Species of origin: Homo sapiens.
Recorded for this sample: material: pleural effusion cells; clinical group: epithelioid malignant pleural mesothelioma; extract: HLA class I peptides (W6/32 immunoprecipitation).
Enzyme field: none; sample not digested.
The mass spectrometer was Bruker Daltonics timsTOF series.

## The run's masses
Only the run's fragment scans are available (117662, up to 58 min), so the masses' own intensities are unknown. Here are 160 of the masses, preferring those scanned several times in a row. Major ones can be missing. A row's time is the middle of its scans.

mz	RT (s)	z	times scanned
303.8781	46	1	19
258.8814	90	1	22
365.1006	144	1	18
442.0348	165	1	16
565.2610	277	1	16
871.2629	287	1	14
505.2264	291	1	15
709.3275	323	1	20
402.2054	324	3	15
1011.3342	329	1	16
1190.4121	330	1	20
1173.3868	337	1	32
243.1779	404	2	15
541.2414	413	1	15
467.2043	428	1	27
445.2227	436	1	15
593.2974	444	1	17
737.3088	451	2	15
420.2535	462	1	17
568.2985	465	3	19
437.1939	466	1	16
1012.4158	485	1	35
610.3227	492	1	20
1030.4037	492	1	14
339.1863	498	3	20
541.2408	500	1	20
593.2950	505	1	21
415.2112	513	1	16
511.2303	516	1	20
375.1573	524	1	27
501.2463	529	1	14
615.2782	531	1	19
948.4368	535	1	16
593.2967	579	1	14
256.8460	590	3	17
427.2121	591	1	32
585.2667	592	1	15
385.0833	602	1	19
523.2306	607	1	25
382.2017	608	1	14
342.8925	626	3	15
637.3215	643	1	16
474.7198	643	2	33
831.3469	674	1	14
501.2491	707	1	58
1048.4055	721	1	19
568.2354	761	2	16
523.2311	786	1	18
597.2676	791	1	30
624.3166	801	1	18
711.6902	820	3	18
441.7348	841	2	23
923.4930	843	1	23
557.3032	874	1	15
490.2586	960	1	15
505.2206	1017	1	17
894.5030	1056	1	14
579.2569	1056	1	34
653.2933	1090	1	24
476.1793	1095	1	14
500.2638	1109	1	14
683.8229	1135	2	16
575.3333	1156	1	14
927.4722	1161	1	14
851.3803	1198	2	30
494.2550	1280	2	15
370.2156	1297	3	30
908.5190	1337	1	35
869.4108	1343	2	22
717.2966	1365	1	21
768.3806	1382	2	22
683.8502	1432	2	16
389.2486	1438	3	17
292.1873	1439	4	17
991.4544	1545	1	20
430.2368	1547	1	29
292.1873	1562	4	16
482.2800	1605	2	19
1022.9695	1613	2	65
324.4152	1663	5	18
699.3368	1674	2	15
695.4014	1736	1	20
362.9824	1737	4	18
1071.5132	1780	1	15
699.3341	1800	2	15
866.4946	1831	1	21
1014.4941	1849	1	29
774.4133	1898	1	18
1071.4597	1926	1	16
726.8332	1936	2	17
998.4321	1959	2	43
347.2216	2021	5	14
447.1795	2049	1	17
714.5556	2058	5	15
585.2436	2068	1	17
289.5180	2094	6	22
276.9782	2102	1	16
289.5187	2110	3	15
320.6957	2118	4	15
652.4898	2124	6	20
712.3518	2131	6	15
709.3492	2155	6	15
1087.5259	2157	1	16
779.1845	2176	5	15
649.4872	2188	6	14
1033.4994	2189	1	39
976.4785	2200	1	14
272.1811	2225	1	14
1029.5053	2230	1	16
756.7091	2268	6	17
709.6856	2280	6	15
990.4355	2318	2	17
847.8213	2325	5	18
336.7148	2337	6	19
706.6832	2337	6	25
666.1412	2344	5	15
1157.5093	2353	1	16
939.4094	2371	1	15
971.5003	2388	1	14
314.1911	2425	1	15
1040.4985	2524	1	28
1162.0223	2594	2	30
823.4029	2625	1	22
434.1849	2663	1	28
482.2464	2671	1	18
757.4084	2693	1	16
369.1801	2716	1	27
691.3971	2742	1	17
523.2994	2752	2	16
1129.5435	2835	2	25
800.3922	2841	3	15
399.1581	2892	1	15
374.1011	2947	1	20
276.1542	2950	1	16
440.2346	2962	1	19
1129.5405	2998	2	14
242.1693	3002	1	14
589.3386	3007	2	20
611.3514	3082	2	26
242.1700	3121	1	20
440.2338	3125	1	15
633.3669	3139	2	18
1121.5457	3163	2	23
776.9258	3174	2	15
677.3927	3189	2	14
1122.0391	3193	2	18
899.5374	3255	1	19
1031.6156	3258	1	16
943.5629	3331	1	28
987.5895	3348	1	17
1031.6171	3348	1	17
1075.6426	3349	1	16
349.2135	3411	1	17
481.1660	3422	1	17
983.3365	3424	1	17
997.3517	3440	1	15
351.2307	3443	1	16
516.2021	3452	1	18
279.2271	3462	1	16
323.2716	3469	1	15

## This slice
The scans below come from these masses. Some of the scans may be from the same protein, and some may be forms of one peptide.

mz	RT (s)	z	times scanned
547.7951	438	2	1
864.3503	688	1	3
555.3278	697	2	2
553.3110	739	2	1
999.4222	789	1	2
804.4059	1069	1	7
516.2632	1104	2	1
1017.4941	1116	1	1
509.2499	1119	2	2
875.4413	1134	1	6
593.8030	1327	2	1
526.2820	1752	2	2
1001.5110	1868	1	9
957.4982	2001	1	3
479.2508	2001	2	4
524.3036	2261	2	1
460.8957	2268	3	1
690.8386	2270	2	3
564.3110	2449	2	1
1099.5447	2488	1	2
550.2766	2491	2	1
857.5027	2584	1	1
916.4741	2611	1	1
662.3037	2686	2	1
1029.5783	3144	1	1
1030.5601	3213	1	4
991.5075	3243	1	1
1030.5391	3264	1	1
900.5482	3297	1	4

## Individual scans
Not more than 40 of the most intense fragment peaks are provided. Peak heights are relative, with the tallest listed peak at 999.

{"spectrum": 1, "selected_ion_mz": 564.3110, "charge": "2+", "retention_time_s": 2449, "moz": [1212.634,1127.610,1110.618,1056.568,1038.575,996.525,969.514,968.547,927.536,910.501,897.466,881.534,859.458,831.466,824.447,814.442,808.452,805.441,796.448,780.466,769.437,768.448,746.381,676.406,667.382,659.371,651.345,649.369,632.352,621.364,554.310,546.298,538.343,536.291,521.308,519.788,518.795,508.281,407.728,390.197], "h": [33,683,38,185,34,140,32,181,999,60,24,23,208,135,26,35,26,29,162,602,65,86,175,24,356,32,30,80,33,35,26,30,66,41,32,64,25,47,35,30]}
Possible identities:
* AEFLERLHL | confident
Protein: Paraneoplastic antigen Ma1 (PNMA1, Q8ND90)
Ion assignments:
538.34: y4
667.38: y5
780.47: y6
927.54: y7
1056.57: y8
746.38: b6
859.46: b7
996.53: b8
521.31: y4-NH3
649.37: y5-H2O
910.50: y7-NH3
1038.58: y8-H2O
519.79: y8-H2O++
831.47: a7
1127.61: parent
390.20: internal-EFL
536.29: internal-ERLH
546.30: internal-FLER

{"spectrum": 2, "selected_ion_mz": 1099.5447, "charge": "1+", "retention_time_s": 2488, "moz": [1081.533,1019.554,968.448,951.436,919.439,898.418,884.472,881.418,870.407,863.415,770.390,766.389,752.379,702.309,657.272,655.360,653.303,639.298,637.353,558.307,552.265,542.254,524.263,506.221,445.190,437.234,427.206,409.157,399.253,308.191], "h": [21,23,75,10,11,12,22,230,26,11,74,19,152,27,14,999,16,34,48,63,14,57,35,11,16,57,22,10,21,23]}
Possible identities:
* SELDPPIESL | confident
Protein: Ras and Rab interactor 2 (RIN2, Q8WYP3)
Ion assignments:
558.31: y5
655.36: y6
770.39: y7
445.19: b4
639.30: b6
752.38: b7
881.42: b8
968.45: b9
637.35: y6-H2O
863.42: b8-H2O
1081.53: parent-H2O
308.19: internal-PPI
437.23: internal-PPIE
524.26: internal-PPIES

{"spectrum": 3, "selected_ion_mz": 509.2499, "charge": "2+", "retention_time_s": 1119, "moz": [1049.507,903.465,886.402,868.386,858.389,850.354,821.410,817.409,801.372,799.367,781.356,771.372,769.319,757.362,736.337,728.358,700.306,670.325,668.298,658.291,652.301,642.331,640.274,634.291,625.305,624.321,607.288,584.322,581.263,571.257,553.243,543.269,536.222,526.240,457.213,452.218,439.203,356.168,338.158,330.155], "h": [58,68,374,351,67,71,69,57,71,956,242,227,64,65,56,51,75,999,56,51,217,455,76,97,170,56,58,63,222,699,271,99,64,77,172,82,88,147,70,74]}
Possible identities:
* FAHTNVESL | confident
Protein: Protein disulfide-isomerase A3 (PDIA3, P30101)
Ion assignments:
356.17: b3
457.21: b4
571.26: b5
670.33: b6
799.37: b7
886.40: b8
543.27: y5-H2O
338.16: b3-H2O
439.20: b4-H2O
553.24: b5-H2O
781.36: b7-H2O
868.39: b8-H2O
642.33: a6
771.37: a7
452.22: internal-HTNV

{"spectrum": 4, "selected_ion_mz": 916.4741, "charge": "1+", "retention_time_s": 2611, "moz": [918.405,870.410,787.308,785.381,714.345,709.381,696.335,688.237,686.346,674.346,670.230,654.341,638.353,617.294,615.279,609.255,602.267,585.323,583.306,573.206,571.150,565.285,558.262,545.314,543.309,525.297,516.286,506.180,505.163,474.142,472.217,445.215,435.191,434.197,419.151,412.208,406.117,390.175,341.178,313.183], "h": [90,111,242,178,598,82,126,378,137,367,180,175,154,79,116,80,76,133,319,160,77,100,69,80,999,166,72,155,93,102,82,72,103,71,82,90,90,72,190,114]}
Possible identities:
* LEMPSGVAL | confident
Protein: Trafficking protein particle complex subunit 10 (TRAPPC10, P48553)
Ion assignments:
543.31: y6
674.35: y7
558.26: b5
615.28: b6
714.35: b7
785.38: b8
525.30: y6-H2O
696.34: b7-H2O
686.35: a7
341.18: internal-PSGV

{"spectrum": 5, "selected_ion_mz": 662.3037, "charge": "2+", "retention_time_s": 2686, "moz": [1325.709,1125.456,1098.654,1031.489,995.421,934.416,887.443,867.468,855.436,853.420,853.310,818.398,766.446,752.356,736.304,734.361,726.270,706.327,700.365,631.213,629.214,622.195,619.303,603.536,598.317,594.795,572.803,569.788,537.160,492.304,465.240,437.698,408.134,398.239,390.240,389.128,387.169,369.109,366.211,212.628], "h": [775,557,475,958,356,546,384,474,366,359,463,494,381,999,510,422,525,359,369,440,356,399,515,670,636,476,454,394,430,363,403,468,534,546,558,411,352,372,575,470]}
Possible identities:
* YLLFTSSSDQY | tentative
* DVQYLDEPMLT | doubtful
The evidence is split between these peptides.
Protein: Discoidin, CUB and LCCL domain-containing protein 1 (DCBLD1, Q8N8Z6), if the peptide is right
Ion assignments, assuming the first:
934.42: y8
390.24: b3
408.13: y3-NH3

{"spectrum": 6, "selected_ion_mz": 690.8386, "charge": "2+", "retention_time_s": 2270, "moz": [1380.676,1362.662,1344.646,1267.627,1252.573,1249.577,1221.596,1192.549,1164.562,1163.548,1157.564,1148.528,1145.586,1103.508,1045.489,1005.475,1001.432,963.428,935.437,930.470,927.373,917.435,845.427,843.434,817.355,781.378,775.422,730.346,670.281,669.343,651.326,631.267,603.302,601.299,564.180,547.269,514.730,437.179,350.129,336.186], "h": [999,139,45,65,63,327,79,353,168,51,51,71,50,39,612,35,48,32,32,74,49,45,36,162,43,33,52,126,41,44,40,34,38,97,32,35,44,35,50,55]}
Possible identities:
* KTFSHELSDFGL | confident
Protein: Protein disulfide-isomerase A3 (PDIA3, P30101)
Ion assignments:
336.19: y3
651.33: y6
917.44: y8
1252.57: y11
601.30: b5
730.35: b6
843.43: b7
930.47: b8
1045.49: b9
1192.55: b10
1249.58: b11
514.73: b9-NH3++
1164.56: a10
1221.60: a11
1380.68: parent
350.13: internal-SDF

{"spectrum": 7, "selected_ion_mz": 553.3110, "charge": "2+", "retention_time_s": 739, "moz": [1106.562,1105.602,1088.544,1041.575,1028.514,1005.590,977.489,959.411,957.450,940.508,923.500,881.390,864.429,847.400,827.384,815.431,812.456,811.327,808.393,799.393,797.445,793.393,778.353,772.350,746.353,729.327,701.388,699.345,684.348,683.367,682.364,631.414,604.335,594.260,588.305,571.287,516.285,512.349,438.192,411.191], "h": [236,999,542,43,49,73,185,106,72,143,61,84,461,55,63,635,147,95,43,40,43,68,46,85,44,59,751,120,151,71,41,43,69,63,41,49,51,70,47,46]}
Possible identities:
* KIAAKHYQF | confident
Protein: Programmed cell death 6-interacting protein (PDCD6IP, Q8WUM4)
Ion assignments:
594.26: y4
793.39: y6
864.43: y7
977.49: y8
512.35: b5
812.46: b7
940.51: b8
847.40: y7-NH3
631.41: b6-H2O
923.50: b8-NH3
1105.60: parent

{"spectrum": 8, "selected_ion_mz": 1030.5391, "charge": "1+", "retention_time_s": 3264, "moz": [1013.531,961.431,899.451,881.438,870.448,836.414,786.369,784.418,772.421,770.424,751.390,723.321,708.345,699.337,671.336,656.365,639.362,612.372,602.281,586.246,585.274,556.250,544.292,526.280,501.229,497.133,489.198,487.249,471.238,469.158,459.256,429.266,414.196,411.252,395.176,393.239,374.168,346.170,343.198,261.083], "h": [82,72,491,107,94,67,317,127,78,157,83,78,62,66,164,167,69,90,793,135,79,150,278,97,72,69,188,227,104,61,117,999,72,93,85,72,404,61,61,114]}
Possible identities:
* MELLDPSLL | confident
Protein: Ras and Rab interactor 2 (RIN2, Q8WYP3)
Ion assignments:
429.27: y4
544.29: y5
261.08: b2
374.17: b3
487.25: b4
602.28: b5
699.34: b6
786.37: b7
899.45: b8
411.25: y4-H2O
526.28: y5-H2O
639.36: y6-H2O
881.44: b8-H2O
346.17: a3
459.26: a4
671.34: a6
1013.53: parent-NH3
471.24: internal-ELLD

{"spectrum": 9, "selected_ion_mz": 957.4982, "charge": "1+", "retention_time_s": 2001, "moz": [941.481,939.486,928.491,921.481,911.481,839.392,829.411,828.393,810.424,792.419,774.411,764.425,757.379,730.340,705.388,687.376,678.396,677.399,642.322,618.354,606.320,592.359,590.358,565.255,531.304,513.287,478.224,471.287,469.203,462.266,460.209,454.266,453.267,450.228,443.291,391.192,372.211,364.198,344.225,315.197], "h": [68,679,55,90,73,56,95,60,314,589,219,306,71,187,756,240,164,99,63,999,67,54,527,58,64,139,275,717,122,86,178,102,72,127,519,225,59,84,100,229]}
Possible identities:
* KVSGVFSSF | confident
Protein: Ras and Rab interactor 2 (RIN2, Q8WYP3)
Ion assignments:
730.34: y7
829.41: y8
315.20: b3
372.21: b4
471.29: b5
618.35: b6
705.39: b7
792.42: b8
469.20: y4-H2O
453.27: b5-H2O
454.27: b5-NH3
687.38: b7-H2O
774.41: b8-H2O
344.23: a4
443.29: a5
590.36: a6
677.40: a7
764.43: a8
939.49: parent-H2O
391.19: internal-SGVF

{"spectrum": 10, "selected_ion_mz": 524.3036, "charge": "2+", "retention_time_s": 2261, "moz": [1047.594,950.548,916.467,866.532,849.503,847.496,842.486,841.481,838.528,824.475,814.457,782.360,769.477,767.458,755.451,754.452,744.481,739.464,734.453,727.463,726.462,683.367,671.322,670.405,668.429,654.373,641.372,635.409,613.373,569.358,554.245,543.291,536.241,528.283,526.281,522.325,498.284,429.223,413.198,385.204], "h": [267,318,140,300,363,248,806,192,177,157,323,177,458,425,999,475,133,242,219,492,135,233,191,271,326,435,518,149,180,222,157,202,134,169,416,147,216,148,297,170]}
Possible identities:
* PTDVLKIVY | confident
Protein: Endoplasmic reticulum aminopeptidase 2 (ERAP2, Q6P179)
Ion assignments:
522.33: y4
635.41: y5
849.50: y7
950.55: y8
413.20: b4
526.28: b5
654.37: b6
767.46: b7
866.53: b8
385.20: a4
498.28: a5
739.46: a7
838.53: a8
1047.59: parent
Probably co-isolated: ATRGAALLSW [z=2] - b6 528.28, b7 641.37, b8 754.45, b9 841.48

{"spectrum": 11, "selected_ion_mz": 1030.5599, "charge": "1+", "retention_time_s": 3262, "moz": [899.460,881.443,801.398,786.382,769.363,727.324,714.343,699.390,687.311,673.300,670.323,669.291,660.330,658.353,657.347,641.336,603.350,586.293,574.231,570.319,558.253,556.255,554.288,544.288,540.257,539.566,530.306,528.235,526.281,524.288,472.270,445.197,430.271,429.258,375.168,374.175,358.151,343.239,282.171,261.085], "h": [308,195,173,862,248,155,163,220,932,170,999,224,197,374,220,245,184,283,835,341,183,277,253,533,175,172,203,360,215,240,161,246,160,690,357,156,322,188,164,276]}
The same precursor as scan 8 and at about the same time. Recurring here: scan 8's b2, b3, b7, b8, y4 and y5.
Possible identities:
* MELLDPSLL | fairly confident
* EEVSLEVLL | doubtful
The evidence is split between these peptides.
Protein: Ras and Rab interactor 2 (RIN2, Q8WYP3)
Ion assignments, assuming the first:
429.26: y4
544.29: y5
261.09: b2
374.18: b3
786.38: b7
899.46: b8
526.28: y5-H2O
881.44: b8-H2O

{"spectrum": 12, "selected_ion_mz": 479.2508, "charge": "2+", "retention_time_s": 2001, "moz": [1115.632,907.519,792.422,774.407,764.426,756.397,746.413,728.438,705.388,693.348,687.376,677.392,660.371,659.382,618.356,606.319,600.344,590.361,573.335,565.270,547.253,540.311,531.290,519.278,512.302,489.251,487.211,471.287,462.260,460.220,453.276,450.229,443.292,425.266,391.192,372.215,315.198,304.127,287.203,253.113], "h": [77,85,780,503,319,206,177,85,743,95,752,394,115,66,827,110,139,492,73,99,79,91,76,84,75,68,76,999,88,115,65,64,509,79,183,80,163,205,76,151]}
The same neutral mass as scan 9, in a different charge state and at about the same time. Shared peaks include scan 9's b3, b4, b5, b6, b7 and b8.
Possible identities:
* KVSGVFSSF | confident
Protein: Ras and Rab interactor 2 (RIN2, Q8WYP3)
Ion assignments:
253.11: y2
487.21: y4
315.20: b3
372.22: b4
471.29: b5
618.36: b6
705.39: b7
792.42: b8
453.28: b5-H2O
600.34: b6-H2O
687.38: b7-H2O
774.41: b8-H2O
287.20: a3
443.29: a5
590.36: a6
677.39: a7
764.43: a8
391.19: internal-SGVF

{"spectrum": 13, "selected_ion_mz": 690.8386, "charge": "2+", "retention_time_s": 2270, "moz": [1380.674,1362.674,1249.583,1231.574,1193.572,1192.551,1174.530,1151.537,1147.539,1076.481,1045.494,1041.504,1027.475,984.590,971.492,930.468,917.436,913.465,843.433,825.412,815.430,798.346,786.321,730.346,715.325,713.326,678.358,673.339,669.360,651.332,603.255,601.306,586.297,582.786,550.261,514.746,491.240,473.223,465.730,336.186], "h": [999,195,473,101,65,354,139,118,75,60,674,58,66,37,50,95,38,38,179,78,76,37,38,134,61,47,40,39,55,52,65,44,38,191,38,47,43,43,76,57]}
The same precursor as scan 6 and at about the same time. Recurring here: that scan's b7, b8, b9, b10, b11, y3, y6 and y8.
Possible identities:
* KTFSHELSDFGL | confident
Protein: Protein disulfide-isomerase A3 (PDIA3, P30101)
Ion assignments:
336.19: y3
651.33: y6
917.44: y8
1151.54: y10
601.31: b5
730.35: b6
843.43: b7
930.47: b8
465.73: b8++
1045.49: b9
1192.55: b10
1249.58: b11
713.33: b6-NH3
825.41: b7-H2O
1027.48: b9-H2O
514.75: b9-NH3++
1174.53: b10-H2O
1231.57: b11-H2O
815.43: a7
1380.67: parent
1193.57: b10 iso1

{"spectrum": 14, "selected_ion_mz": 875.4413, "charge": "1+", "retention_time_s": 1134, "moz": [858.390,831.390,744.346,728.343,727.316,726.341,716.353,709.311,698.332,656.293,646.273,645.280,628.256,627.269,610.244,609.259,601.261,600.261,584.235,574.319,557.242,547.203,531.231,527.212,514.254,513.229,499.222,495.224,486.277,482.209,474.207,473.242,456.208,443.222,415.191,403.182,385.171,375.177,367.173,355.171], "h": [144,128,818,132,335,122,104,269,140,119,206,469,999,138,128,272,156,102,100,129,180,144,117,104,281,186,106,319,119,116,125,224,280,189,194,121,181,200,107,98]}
Possible identities:
* TEATAGNVL | confident
Protein: Solute carrier family 38 member 10 (SLC38A10, Q9HBR0)
Ion assignments:
574.32: y6
403.18: b4
474.21: b5
531.23: b6
645.28: b7
744.35: b8
385.17: b4-H2O
456.21: b5-H2O
513.23: b6-H2O
627.27: b7-H2O
628.26: b7-NH3
726.34: b8-H2O
727.32: b8-NH3
716.35: a8
858.39: parent-NH3
646.27: b7 iso1

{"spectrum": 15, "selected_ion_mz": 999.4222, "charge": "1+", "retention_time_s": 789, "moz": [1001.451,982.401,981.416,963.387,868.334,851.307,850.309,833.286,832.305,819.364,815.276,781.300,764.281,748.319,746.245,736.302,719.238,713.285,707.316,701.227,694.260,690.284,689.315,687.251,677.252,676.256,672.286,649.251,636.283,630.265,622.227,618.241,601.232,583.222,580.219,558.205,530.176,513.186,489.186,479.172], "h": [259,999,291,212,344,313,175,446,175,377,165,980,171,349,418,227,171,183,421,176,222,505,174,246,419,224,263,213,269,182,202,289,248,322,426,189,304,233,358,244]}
Possible identities:
* YEADTNSSL | confident
Protein: Ras and Rab interactor 2 (RIN2, Q8WYP3)
Ion assignments:
636.28: y6
707.32: y7
479.17: b4
580.22: b5
694.26: b6
781.30: b7
868.33: b8
689.32: y7-H2O
690.28: y7-NH3
676.26: b6-H2O
677.25: b6-NH3
764.28: b7-NH3
850.31: b8-H2O
851.31: b8-NH3
981.42: parent-H2O
982.40: parent-NH3

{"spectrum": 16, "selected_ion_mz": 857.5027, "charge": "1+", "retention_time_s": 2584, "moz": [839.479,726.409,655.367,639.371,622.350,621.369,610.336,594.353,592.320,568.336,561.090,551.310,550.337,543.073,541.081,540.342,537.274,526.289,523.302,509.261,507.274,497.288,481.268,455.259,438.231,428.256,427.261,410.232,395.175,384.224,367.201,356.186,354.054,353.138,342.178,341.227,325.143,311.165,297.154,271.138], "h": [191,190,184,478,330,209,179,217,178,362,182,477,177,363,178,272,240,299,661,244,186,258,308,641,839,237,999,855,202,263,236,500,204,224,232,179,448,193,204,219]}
Possible identities:
* LANGVLASL | fairly confident
* ALGNVISAL | doubtful
The evidence is split between these peptides.
Protein: Programmed cell death 6-interacting protein (PDCD6IP, Q8WUM4)
Ion assignments, assuming the first:
356.19: b4
455.26: b5
568.34: b6
639.37: b7
726.41: b8
655.37: y7-H2O
438.23: b5-NH3
551.31: b6-NH3
621.37: b7-H2O
622.35: b7-NH3
427.26: a5
540.34: a6
839.48: parent-H2O
271.14: internal-NGV
384.22: internal-NGVL

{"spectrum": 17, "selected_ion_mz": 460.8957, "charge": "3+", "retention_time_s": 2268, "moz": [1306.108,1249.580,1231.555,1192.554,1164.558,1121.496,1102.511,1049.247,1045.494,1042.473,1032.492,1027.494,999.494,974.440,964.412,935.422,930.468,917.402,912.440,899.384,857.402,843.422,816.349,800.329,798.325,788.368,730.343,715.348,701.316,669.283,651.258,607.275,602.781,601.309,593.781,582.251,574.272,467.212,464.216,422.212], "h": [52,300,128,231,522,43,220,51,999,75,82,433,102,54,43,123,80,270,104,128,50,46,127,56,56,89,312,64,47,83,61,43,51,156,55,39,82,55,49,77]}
The same neutral mass as scan 6, at another charge and at about the same time. Recurring here: scan 6's b5, b6, b7, b8, b9, b10 and b11.
Possible identities:
* KTFSHELSDFGL | confident
Protein: Protein disulfide-isomerase A3 (PDIA3, P30101)
Ion assignments:
917.40: y8
601.31: b5
730.34: b6
843.42: b7
422.21: b7++
930.47: b8
1045.49: b9
1192.55: b10
1249.58: b11
899.38: y8-H2O
912.44: b8-H2O
1027.49: b9-H2O
1231.56: b11-H2O
1164.56: a10

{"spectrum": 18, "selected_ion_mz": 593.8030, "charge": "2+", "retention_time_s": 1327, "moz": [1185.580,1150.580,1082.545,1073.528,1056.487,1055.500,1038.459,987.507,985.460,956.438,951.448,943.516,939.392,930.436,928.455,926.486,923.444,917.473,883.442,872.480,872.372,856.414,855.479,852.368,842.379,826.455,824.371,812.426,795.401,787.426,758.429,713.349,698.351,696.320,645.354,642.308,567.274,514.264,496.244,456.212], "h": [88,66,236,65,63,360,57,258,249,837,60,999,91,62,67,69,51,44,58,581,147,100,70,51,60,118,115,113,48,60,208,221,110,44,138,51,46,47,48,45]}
Possible identities:
* NEANLREEVL | confident
Protein: Programmed cell death 6-interacting protein (PDCD6IP, Q8WUM4)
Ion assignments:
645.35: y5
758.43: y6
872.48: y7
943.52: y8
698.35: b6
956.44: b8
1055.50: b9
926.49: y8-NH3
928.46: a8
514.26: internal-REEV
Probably co-isolated: AEAEERGELAL [z=2] - y7 787.43, b8 872.37, b9 985.46, y9 987.51, b10 1056.49

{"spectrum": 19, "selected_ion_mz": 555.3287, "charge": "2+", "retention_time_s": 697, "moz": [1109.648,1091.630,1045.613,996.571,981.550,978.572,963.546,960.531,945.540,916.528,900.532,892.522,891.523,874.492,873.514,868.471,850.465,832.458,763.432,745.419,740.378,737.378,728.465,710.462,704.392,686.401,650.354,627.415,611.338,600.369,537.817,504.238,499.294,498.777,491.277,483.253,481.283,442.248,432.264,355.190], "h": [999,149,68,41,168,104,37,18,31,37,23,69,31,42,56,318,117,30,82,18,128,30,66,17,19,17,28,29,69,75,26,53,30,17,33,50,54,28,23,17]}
Possible identities:
* KLKEKTYSL | confident
Protein: Phosphatidylinositol-3,5-bisphosphate 3-phosphatase MTMR6 (MTMR6, Q9Y217)
Ion assignments:
483.25: y4
611.34: y5
740.38: y6
868.47: y7
981.55: y8
491.28: y8++
627.42: b5
728.47: b6
891.52: b7
978.57: b8
850.47: y7-H2O
963.55: y8-H2O
710.46: b6-H2O
873.51: b7-H2O
874.49: b7-NH3
960.53: b8-H2O
1109.65: parent

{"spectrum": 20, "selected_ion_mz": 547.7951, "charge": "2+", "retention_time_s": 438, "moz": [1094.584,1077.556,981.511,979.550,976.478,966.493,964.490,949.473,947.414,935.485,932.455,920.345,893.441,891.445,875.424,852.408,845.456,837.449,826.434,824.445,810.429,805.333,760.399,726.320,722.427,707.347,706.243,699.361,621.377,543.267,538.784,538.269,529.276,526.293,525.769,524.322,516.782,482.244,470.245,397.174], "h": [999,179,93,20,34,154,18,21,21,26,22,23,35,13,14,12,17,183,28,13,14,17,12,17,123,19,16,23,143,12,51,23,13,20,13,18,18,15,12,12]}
Possible identities:
* KEDTPVRHL | confident
Protein: Transcription elongation factor A protein-like 8 (TCEAL8, Q8IYN2)
Ion assignments:
524.32: y4
621.38: y5
722.43: y6
837.45: y7
966.49: y8
826.43: b7
482.24: b8++
949.47: y8-NH3
538.78: parent-H2O++
1094.58: parent

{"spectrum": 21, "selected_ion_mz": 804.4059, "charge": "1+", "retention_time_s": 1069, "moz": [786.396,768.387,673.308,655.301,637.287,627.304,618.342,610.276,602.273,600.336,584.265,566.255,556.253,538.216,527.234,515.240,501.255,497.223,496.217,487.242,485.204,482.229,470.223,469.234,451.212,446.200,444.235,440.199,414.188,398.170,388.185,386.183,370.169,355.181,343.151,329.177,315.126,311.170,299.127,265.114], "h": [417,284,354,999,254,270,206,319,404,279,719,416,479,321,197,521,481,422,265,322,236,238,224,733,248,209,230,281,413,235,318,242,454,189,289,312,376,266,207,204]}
Possible identities:
* GEVGATSAL | confident
Protein: Large ribosomal subunit protein uL11 (RPL12, P30050)
Ion assignments:
618.34: y7
343.15: b4
414.19: b5
515.24: b6
602.27: b7
673.31: b8
444.24: y5-H2O
501.26: y6-H2O
600.34: y7-H2O
497.22: b6-H2O
584.27: b7-H2O
655.30: b8-H2O
487.24: a6
786.40: parent-H2O
329.18: internal-VGAT

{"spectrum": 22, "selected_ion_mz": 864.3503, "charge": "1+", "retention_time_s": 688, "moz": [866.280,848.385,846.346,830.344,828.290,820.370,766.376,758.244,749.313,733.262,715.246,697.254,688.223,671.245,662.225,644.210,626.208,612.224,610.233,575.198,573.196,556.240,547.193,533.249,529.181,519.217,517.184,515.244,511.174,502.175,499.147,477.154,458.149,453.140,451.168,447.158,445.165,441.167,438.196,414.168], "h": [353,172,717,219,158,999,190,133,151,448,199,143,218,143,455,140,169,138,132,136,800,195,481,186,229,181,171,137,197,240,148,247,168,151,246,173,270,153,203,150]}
Possible identities:
* SEDSGADAL | confident
Protein: Dihydropyrimidine dehydrogenase [NADP(+)] (DPYD, Q12882)
Ion assignments:
533.25: y6
547.19: b6
662.23: b7
733.26: b8
515.24: y6-H2O
458.15: b5-H2O
529.18: b6-H2O
644.21: b7-H2O
715.25: b8-H2O
846.35: parent-H2O

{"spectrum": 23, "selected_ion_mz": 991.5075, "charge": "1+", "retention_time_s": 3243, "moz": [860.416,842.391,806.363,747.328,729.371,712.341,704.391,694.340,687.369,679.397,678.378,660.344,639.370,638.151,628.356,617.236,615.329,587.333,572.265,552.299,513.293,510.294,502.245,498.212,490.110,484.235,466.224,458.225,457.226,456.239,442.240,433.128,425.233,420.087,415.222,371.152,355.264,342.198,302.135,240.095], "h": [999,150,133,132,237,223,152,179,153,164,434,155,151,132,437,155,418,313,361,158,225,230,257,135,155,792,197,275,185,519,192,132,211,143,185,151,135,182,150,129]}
Possible identities:
* SEATLLNML | confident
Protein: Putative ribosomal protein uL10-like (RPLP0P6, Q8NHW5) (or a close relative)
Ion assignments:
704.39: y6
502.25: b5
615.33: b6
729.37: b7
860.42: b8
687.37: y6-NH3
371.15: b4-H2O
484.24: b5-H2O
712.34: b7-NH3
842.39: b8-H2O
587.33: a6
302.14: internal-EAT

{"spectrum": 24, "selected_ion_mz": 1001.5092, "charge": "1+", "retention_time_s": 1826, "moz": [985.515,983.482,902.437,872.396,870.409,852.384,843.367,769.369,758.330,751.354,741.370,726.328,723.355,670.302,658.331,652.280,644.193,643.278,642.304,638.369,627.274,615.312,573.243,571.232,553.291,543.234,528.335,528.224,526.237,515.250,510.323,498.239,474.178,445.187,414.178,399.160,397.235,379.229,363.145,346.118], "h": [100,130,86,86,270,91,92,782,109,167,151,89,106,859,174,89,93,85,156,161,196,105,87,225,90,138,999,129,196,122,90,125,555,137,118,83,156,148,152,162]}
Possible identities:
* SEEQPVVTL | confident
Protein: Nuclear autoantigenic sperm protein (NASP, P49321)
Ion assignments:
528.34: y5
346.12: b3
474.18: b4
571.23: b5
670.30: b6
769.37: b7
870.41: b8
510.32: y5-H2O
638.37: y6-H2O
652.28: b6-H2O
751.35: b7-H2O
543.23: a5
642.30: a6
741.37: a7
983.48: parent-H2O
397.24: internal-PVVT

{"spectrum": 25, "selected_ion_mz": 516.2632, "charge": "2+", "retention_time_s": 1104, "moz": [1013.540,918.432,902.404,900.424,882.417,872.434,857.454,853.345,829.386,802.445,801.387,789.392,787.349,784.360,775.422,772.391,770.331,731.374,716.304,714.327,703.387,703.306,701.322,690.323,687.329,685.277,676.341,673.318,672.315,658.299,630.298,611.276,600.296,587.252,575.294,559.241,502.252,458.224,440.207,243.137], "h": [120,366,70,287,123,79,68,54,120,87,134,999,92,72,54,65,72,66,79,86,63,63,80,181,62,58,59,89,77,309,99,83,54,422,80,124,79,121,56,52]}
Possible identities:
* LEVDKDEAL | confident
Protein: Trafficking protein particle complex subunit 10 (TRAPPC10, P48553)
Ion assignments:
575.29: y5
690.32: y6
789.39: y7
918.43: y8
829.39: b7
900.42: b8
672.32: y6-H2O
882.42: b8-H2O
801.39: a7
872.43: a8
458.22: internal-VDKD

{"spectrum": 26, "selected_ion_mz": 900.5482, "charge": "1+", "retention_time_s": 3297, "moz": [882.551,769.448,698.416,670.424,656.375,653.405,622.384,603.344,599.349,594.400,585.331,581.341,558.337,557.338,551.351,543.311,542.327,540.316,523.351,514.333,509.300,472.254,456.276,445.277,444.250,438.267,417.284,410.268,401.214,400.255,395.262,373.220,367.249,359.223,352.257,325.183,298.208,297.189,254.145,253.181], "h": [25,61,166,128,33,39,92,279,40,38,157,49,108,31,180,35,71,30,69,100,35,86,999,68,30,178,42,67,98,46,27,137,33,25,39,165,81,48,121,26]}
Possible identities:
* LALFPGVAL | confident
Protein: Protein disulfide-isomerase A3 (PDIA3, P30101)
Ion assignments:
359.22: y4
456.28: y5
603.34: y6
298.21: b3
445.28: b4
542.33: b5
599.35: b6
698.42: b7
769.45: b8
581.34: b6-H2O
417.28: a4
514.33: a5
670.42: a7
254.15: internal-PGV
325.18: internal-PGVA
401.21: internal-FPGV

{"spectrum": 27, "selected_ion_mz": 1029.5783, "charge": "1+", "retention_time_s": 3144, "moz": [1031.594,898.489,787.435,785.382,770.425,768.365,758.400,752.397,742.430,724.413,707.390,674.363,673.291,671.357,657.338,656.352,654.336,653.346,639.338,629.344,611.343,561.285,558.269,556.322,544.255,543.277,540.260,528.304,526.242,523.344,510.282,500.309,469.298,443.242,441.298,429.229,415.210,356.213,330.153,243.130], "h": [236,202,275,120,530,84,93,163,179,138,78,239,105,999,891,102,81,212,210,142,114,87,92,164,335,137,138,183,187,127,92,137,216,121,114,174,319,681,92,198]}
Possible identities:
* IEILSDVQL | confident
Protein: Putative ribosomal protein uL10-like (RPLP0P6, Q8NHW5) (or a close relative)
Ion assignments:
561.29: y5
674.36: y6
787.44: y7
243.13: b2
356.21: b3
469.30: b4
556.32: b5
671.36: b6
770.43: b7
898.49: b8
543.28: y5-H2O
544.26: y5-NH3
656.35: y6-H2O
657.34: y6-NH3
653.35: b6-H2O
752.40: b7-H2O
441.30: a4
742.43: a7
415.21: internal-LSDV
429.23: internal-ILSD
443.24: internal-EILS

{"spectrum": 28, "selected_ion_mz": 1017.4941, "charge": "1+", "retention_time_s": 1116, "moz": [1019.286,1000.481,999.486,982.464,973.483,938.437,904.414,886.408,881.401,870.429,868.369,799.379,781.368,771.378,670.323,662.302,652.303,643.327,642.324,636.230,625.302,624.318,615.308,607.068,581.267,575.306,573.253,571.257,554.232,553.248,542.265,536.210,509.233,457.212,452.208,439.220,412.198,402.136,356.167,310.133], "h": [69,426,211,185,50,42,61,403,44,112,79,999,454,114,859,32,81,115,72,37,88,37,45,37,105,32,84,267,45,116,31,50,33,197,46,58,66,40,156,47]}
The same neutral mass as scan 3, at another charge and at about the same time. Recurring here: that scan's b3, b4, b5, b6, b7 and b8.
Possible identities:
* FAHTNVESL | confident
Protein: Protein disulfide-isomerase A3 (PDIA3, P30101)
Ion assignments:
870.43: y8
356.17: b3
457.21: b4
571.26: b5
670.32: b6
799.38: b7
886.41: b8
439.22: b4-H2O
553.25: b5-H2O
554.23: b5-NH3
652.30: b6-H2O
781.37: b7-H2O
868.37: b8-H2O
642.32: a6
771.38: a7
999.49: parent-H2O
1000.48: parent-NH3

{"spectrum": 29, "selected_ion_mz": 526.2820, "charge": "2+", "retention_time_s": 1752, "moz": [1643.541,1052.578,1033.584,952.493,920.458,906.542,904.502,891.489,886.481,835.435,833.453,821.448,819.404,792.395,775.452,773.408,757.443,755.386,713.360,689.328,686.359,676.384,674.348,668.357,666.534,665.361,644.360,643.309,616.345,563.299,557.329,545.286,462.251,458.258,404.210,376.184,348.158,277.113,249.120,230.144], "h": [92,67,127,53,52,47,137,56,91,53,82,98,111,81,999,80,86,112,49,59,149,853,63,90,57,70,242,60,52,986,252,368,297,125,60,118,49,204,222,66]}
Possible identities:
* FEVITKDSL | fairly confident
* FEVLSSKEI | doubtful
The evidence is split between these peptides.
Protein: Endoplasmic reticulum aminopeptidase 2 (ERAP2, Q6P179)
Ion assignments, assuming the first:
462.25: y4
563.30: y5
676.38: y6
775.45: y7
904.50: y8
277.11: b2
376.18: b3
920.46: b8
545.29: y5-H2O
757.44: y7-H2O
886.48: y8-H2O
249.12: a2
230.14: internal-TK
458.26: internal-ITKD

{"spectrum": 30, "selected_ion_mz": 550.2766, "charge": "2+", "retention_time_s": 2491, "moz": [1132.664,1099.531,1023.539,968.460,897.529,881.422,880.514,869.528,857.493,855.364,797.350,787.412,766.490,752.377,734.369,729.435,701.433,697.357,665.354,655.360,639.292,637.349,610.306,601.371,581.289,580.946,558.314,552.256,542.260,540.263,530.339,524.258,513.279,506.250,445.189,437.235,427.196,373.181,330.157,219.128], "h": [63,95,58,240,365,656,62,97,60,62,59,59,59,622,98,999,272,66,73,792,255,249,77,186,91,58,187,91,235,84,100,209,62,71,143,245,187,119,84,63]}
Same neutral mass as scan 2, in a different charge state and at about the same time. Shared peaks include scan 2's b4, b6, b7, b8, b9, y5 and y6.
Possible identities:
* SELDPPIESL | confident
Protein: Ras and Rab interactor 2 (RIN2, Q8WYP3)
Ion assignments:
219.13: y2
558.31: y5
655.36: y6
330.16: b3
445.19: b4
542.26: b5
639.29: b6
752.38: b7
881.42: b8
968.46: b9
637.35: y6-H2O
427.20: b4-H2O
734.37: b7-H2O
1099.53: parent
437.24: internal-PPIE

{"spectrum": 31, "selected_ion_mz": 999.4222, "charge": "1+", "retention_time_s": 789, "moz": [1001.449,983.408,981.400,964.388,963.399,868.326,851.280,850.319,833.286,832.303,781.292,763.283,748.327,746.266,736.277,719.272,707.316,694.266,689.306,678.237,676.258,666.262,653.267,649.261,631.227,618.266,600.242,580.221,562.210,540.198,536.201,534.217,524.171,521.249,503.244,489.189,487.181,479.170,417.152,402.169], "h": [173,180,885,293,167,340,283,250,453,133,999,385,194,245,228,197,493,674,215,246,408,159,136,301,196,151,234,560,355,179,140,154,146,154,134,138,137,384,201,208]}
The same precursor as scan 15 and at about the same time. The peaks in common include scan 15's b4, b5, b6, b7, b8 and y7.
Possible identities:
* YEADTNSSL | confident
Protein: Ras and Rab interactor 2 (RIN2, Q8WYP3)
Ion assignments:
521.25: y5
707.32: y7
479.17: b4
580.22: b5
694.27: b6
781.29: b7
868.33: b8
503.24: y5-H2O
618.27: y6-H2O
689.31: y7-H2O
562.21: b5-H2O
676.26: b6-H2O
763.28: b7-H2O
850.32: b8-H2O
666.26: a6
981.40: parent-H2O
417.15: internal-EADT

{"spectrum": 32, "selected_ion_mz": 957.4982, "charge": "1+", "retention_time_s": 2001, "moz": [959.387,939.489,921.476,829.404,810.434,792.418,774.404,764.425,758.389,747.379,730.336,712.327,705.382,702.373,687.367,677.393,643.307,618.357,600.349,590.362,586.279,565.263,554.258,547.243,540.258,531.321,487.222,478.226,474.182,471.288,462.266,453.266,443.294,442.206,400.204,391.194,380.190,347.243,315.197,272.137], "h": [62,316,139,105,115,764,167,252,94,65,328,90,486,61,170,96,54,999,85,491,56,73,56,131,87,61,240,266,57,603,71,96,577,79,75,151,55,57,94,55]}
The same precursor as scan 9 and at about the same time. The peaks in common include scan 9's b3, b5, b6, b7, b8, y7 and y8.
Possible identities:
* KVSGVFSSF | confident
Protein: Ras and Rab interactor 2 (RIN2, Q8WYP3)
Ion assignments:
487.22: y4
586.28: y5
643.31: y6
730.34: y7
829.40: y8
315.20: b3
471.29: b5
618.36: b6
705.38: b7
792.42: b8
712.33: y7-H2O
600.35: b6-H2O
687.37: b7-H2O
774.40: b8-H2O
443.29: a5
590.36: a6
677.39: a7
764.43: a8
939.49: parent-H2O
391.19: internal-SGVF

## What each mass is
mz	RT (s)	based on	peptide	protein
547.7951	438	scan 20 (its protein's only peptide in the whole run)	KEDTPVRHL	TCEAL8 (rests on one peptide)
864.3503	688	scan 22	SEDSGADAL	DPYD
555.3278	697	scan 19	KLKEKTYSL	MTMR6
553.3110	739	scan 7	KIAAKHYQF	PDCD6IP
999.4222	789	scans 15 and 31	YEADTNSSL	RIN2
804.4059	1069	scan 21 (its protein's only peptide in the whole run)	GEVGATSAL	RPL12 (rests on one peptide)
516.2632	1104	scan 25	LEVDKDEAL	TRAPPC10
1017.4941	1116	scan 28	FAHTNVESL	PDIA3
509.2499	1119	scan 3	FAHTNVESL	PDIA3
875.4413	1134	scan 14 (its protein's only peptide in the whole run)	TEATAGNVL	SLC38A10 (rests on one peptide)
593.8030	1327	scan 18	NEANLREEVL	PDCD6IP
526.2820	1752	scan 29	FEVITKDSL	ERAP2
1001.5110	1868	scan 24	SEEQPVVTL	NASP
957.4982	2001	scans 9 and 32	KVSGVFSSF	RIN2
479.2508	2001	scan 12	KVSGVFSSF	RIN2
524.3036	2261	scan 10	PTDVLKIVY	ERAP2
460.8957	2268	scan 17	KTFSHELSDFGL	PDIA3
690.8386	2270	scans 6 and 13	KTFSHELSDFGL	PDIA3
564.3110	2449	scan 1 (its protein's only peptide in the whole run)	AEFLERLHL	PNMA1 (rests on one peptide)
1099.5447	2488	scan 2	SELDPPIESL	RIN2
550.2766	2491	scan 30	SELDPPIESL	RIN2
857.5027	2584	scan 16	LANGVLASL	PDCD6IP
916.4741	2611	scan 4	LEMPSGVAL	TRAPPC10
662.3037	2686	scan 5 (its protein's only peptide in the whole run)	YLLFTSSSDQY (uncertain)	DCBLD1, if the peptide is right (rests on one peptide)
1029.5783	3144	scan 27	IEILSDVQL	RPLP0P6 (or a close relative)
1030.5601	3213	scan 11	MELLDPSLL	RIN2
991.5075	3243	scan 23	SEATLLNML	RPLP0P6 (or a close relative)
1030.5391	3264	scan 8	MELLDPSLL	RIN2
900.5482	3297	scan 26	LALFPGVAL	PDIA3

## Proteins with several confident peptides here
- Scans 2, 8, 9, 11, 12, 15, 30, 31 and 32: 4 peptides of Ras and Rab interactor 2 (RIN2, Q8WYP3). These scans cover residues 453-461, 499-507, 572-581 and 722-730 of its 895 residues.
- Scans 3, 6, 13, 17, 26 and 28: 3 peptides of Protein disulfide-isomerase A3 (PDIA3, P30101). These scans cover residues 6-14, 184-192 and 305-316 of its 505 residues.
- Scans 4 and 25: 2 peptides of Trafficking protein particle complex subunit 10 (TRAPPC10, P48553). These scans cover residues 712-720 and 1093-1101 of its 1259 residues.
- Scans 7, 16 and 18: 3 peptides of Programmed cell death 6-interacting protein (PDCD6IP, Q8WUM4). These scans cover residues 147-155, 391-399 and 644-653 of its 868 residues.
- Scans 10 and 29: 2 peptides of Endoplasmic reticulum aminopeptidase 2 (ERAP2, Q6P179). These scans cover residues 422-430 and 787-795 of its 960 residues.
- Scans 23 and 27: 2 peptides of Putative ribosomal protein uL10-like (RPLP0P6, Q8NHW5). These scans cover residues 152-160 and 170-178 of its 317 residues. Each could also come from a close relative.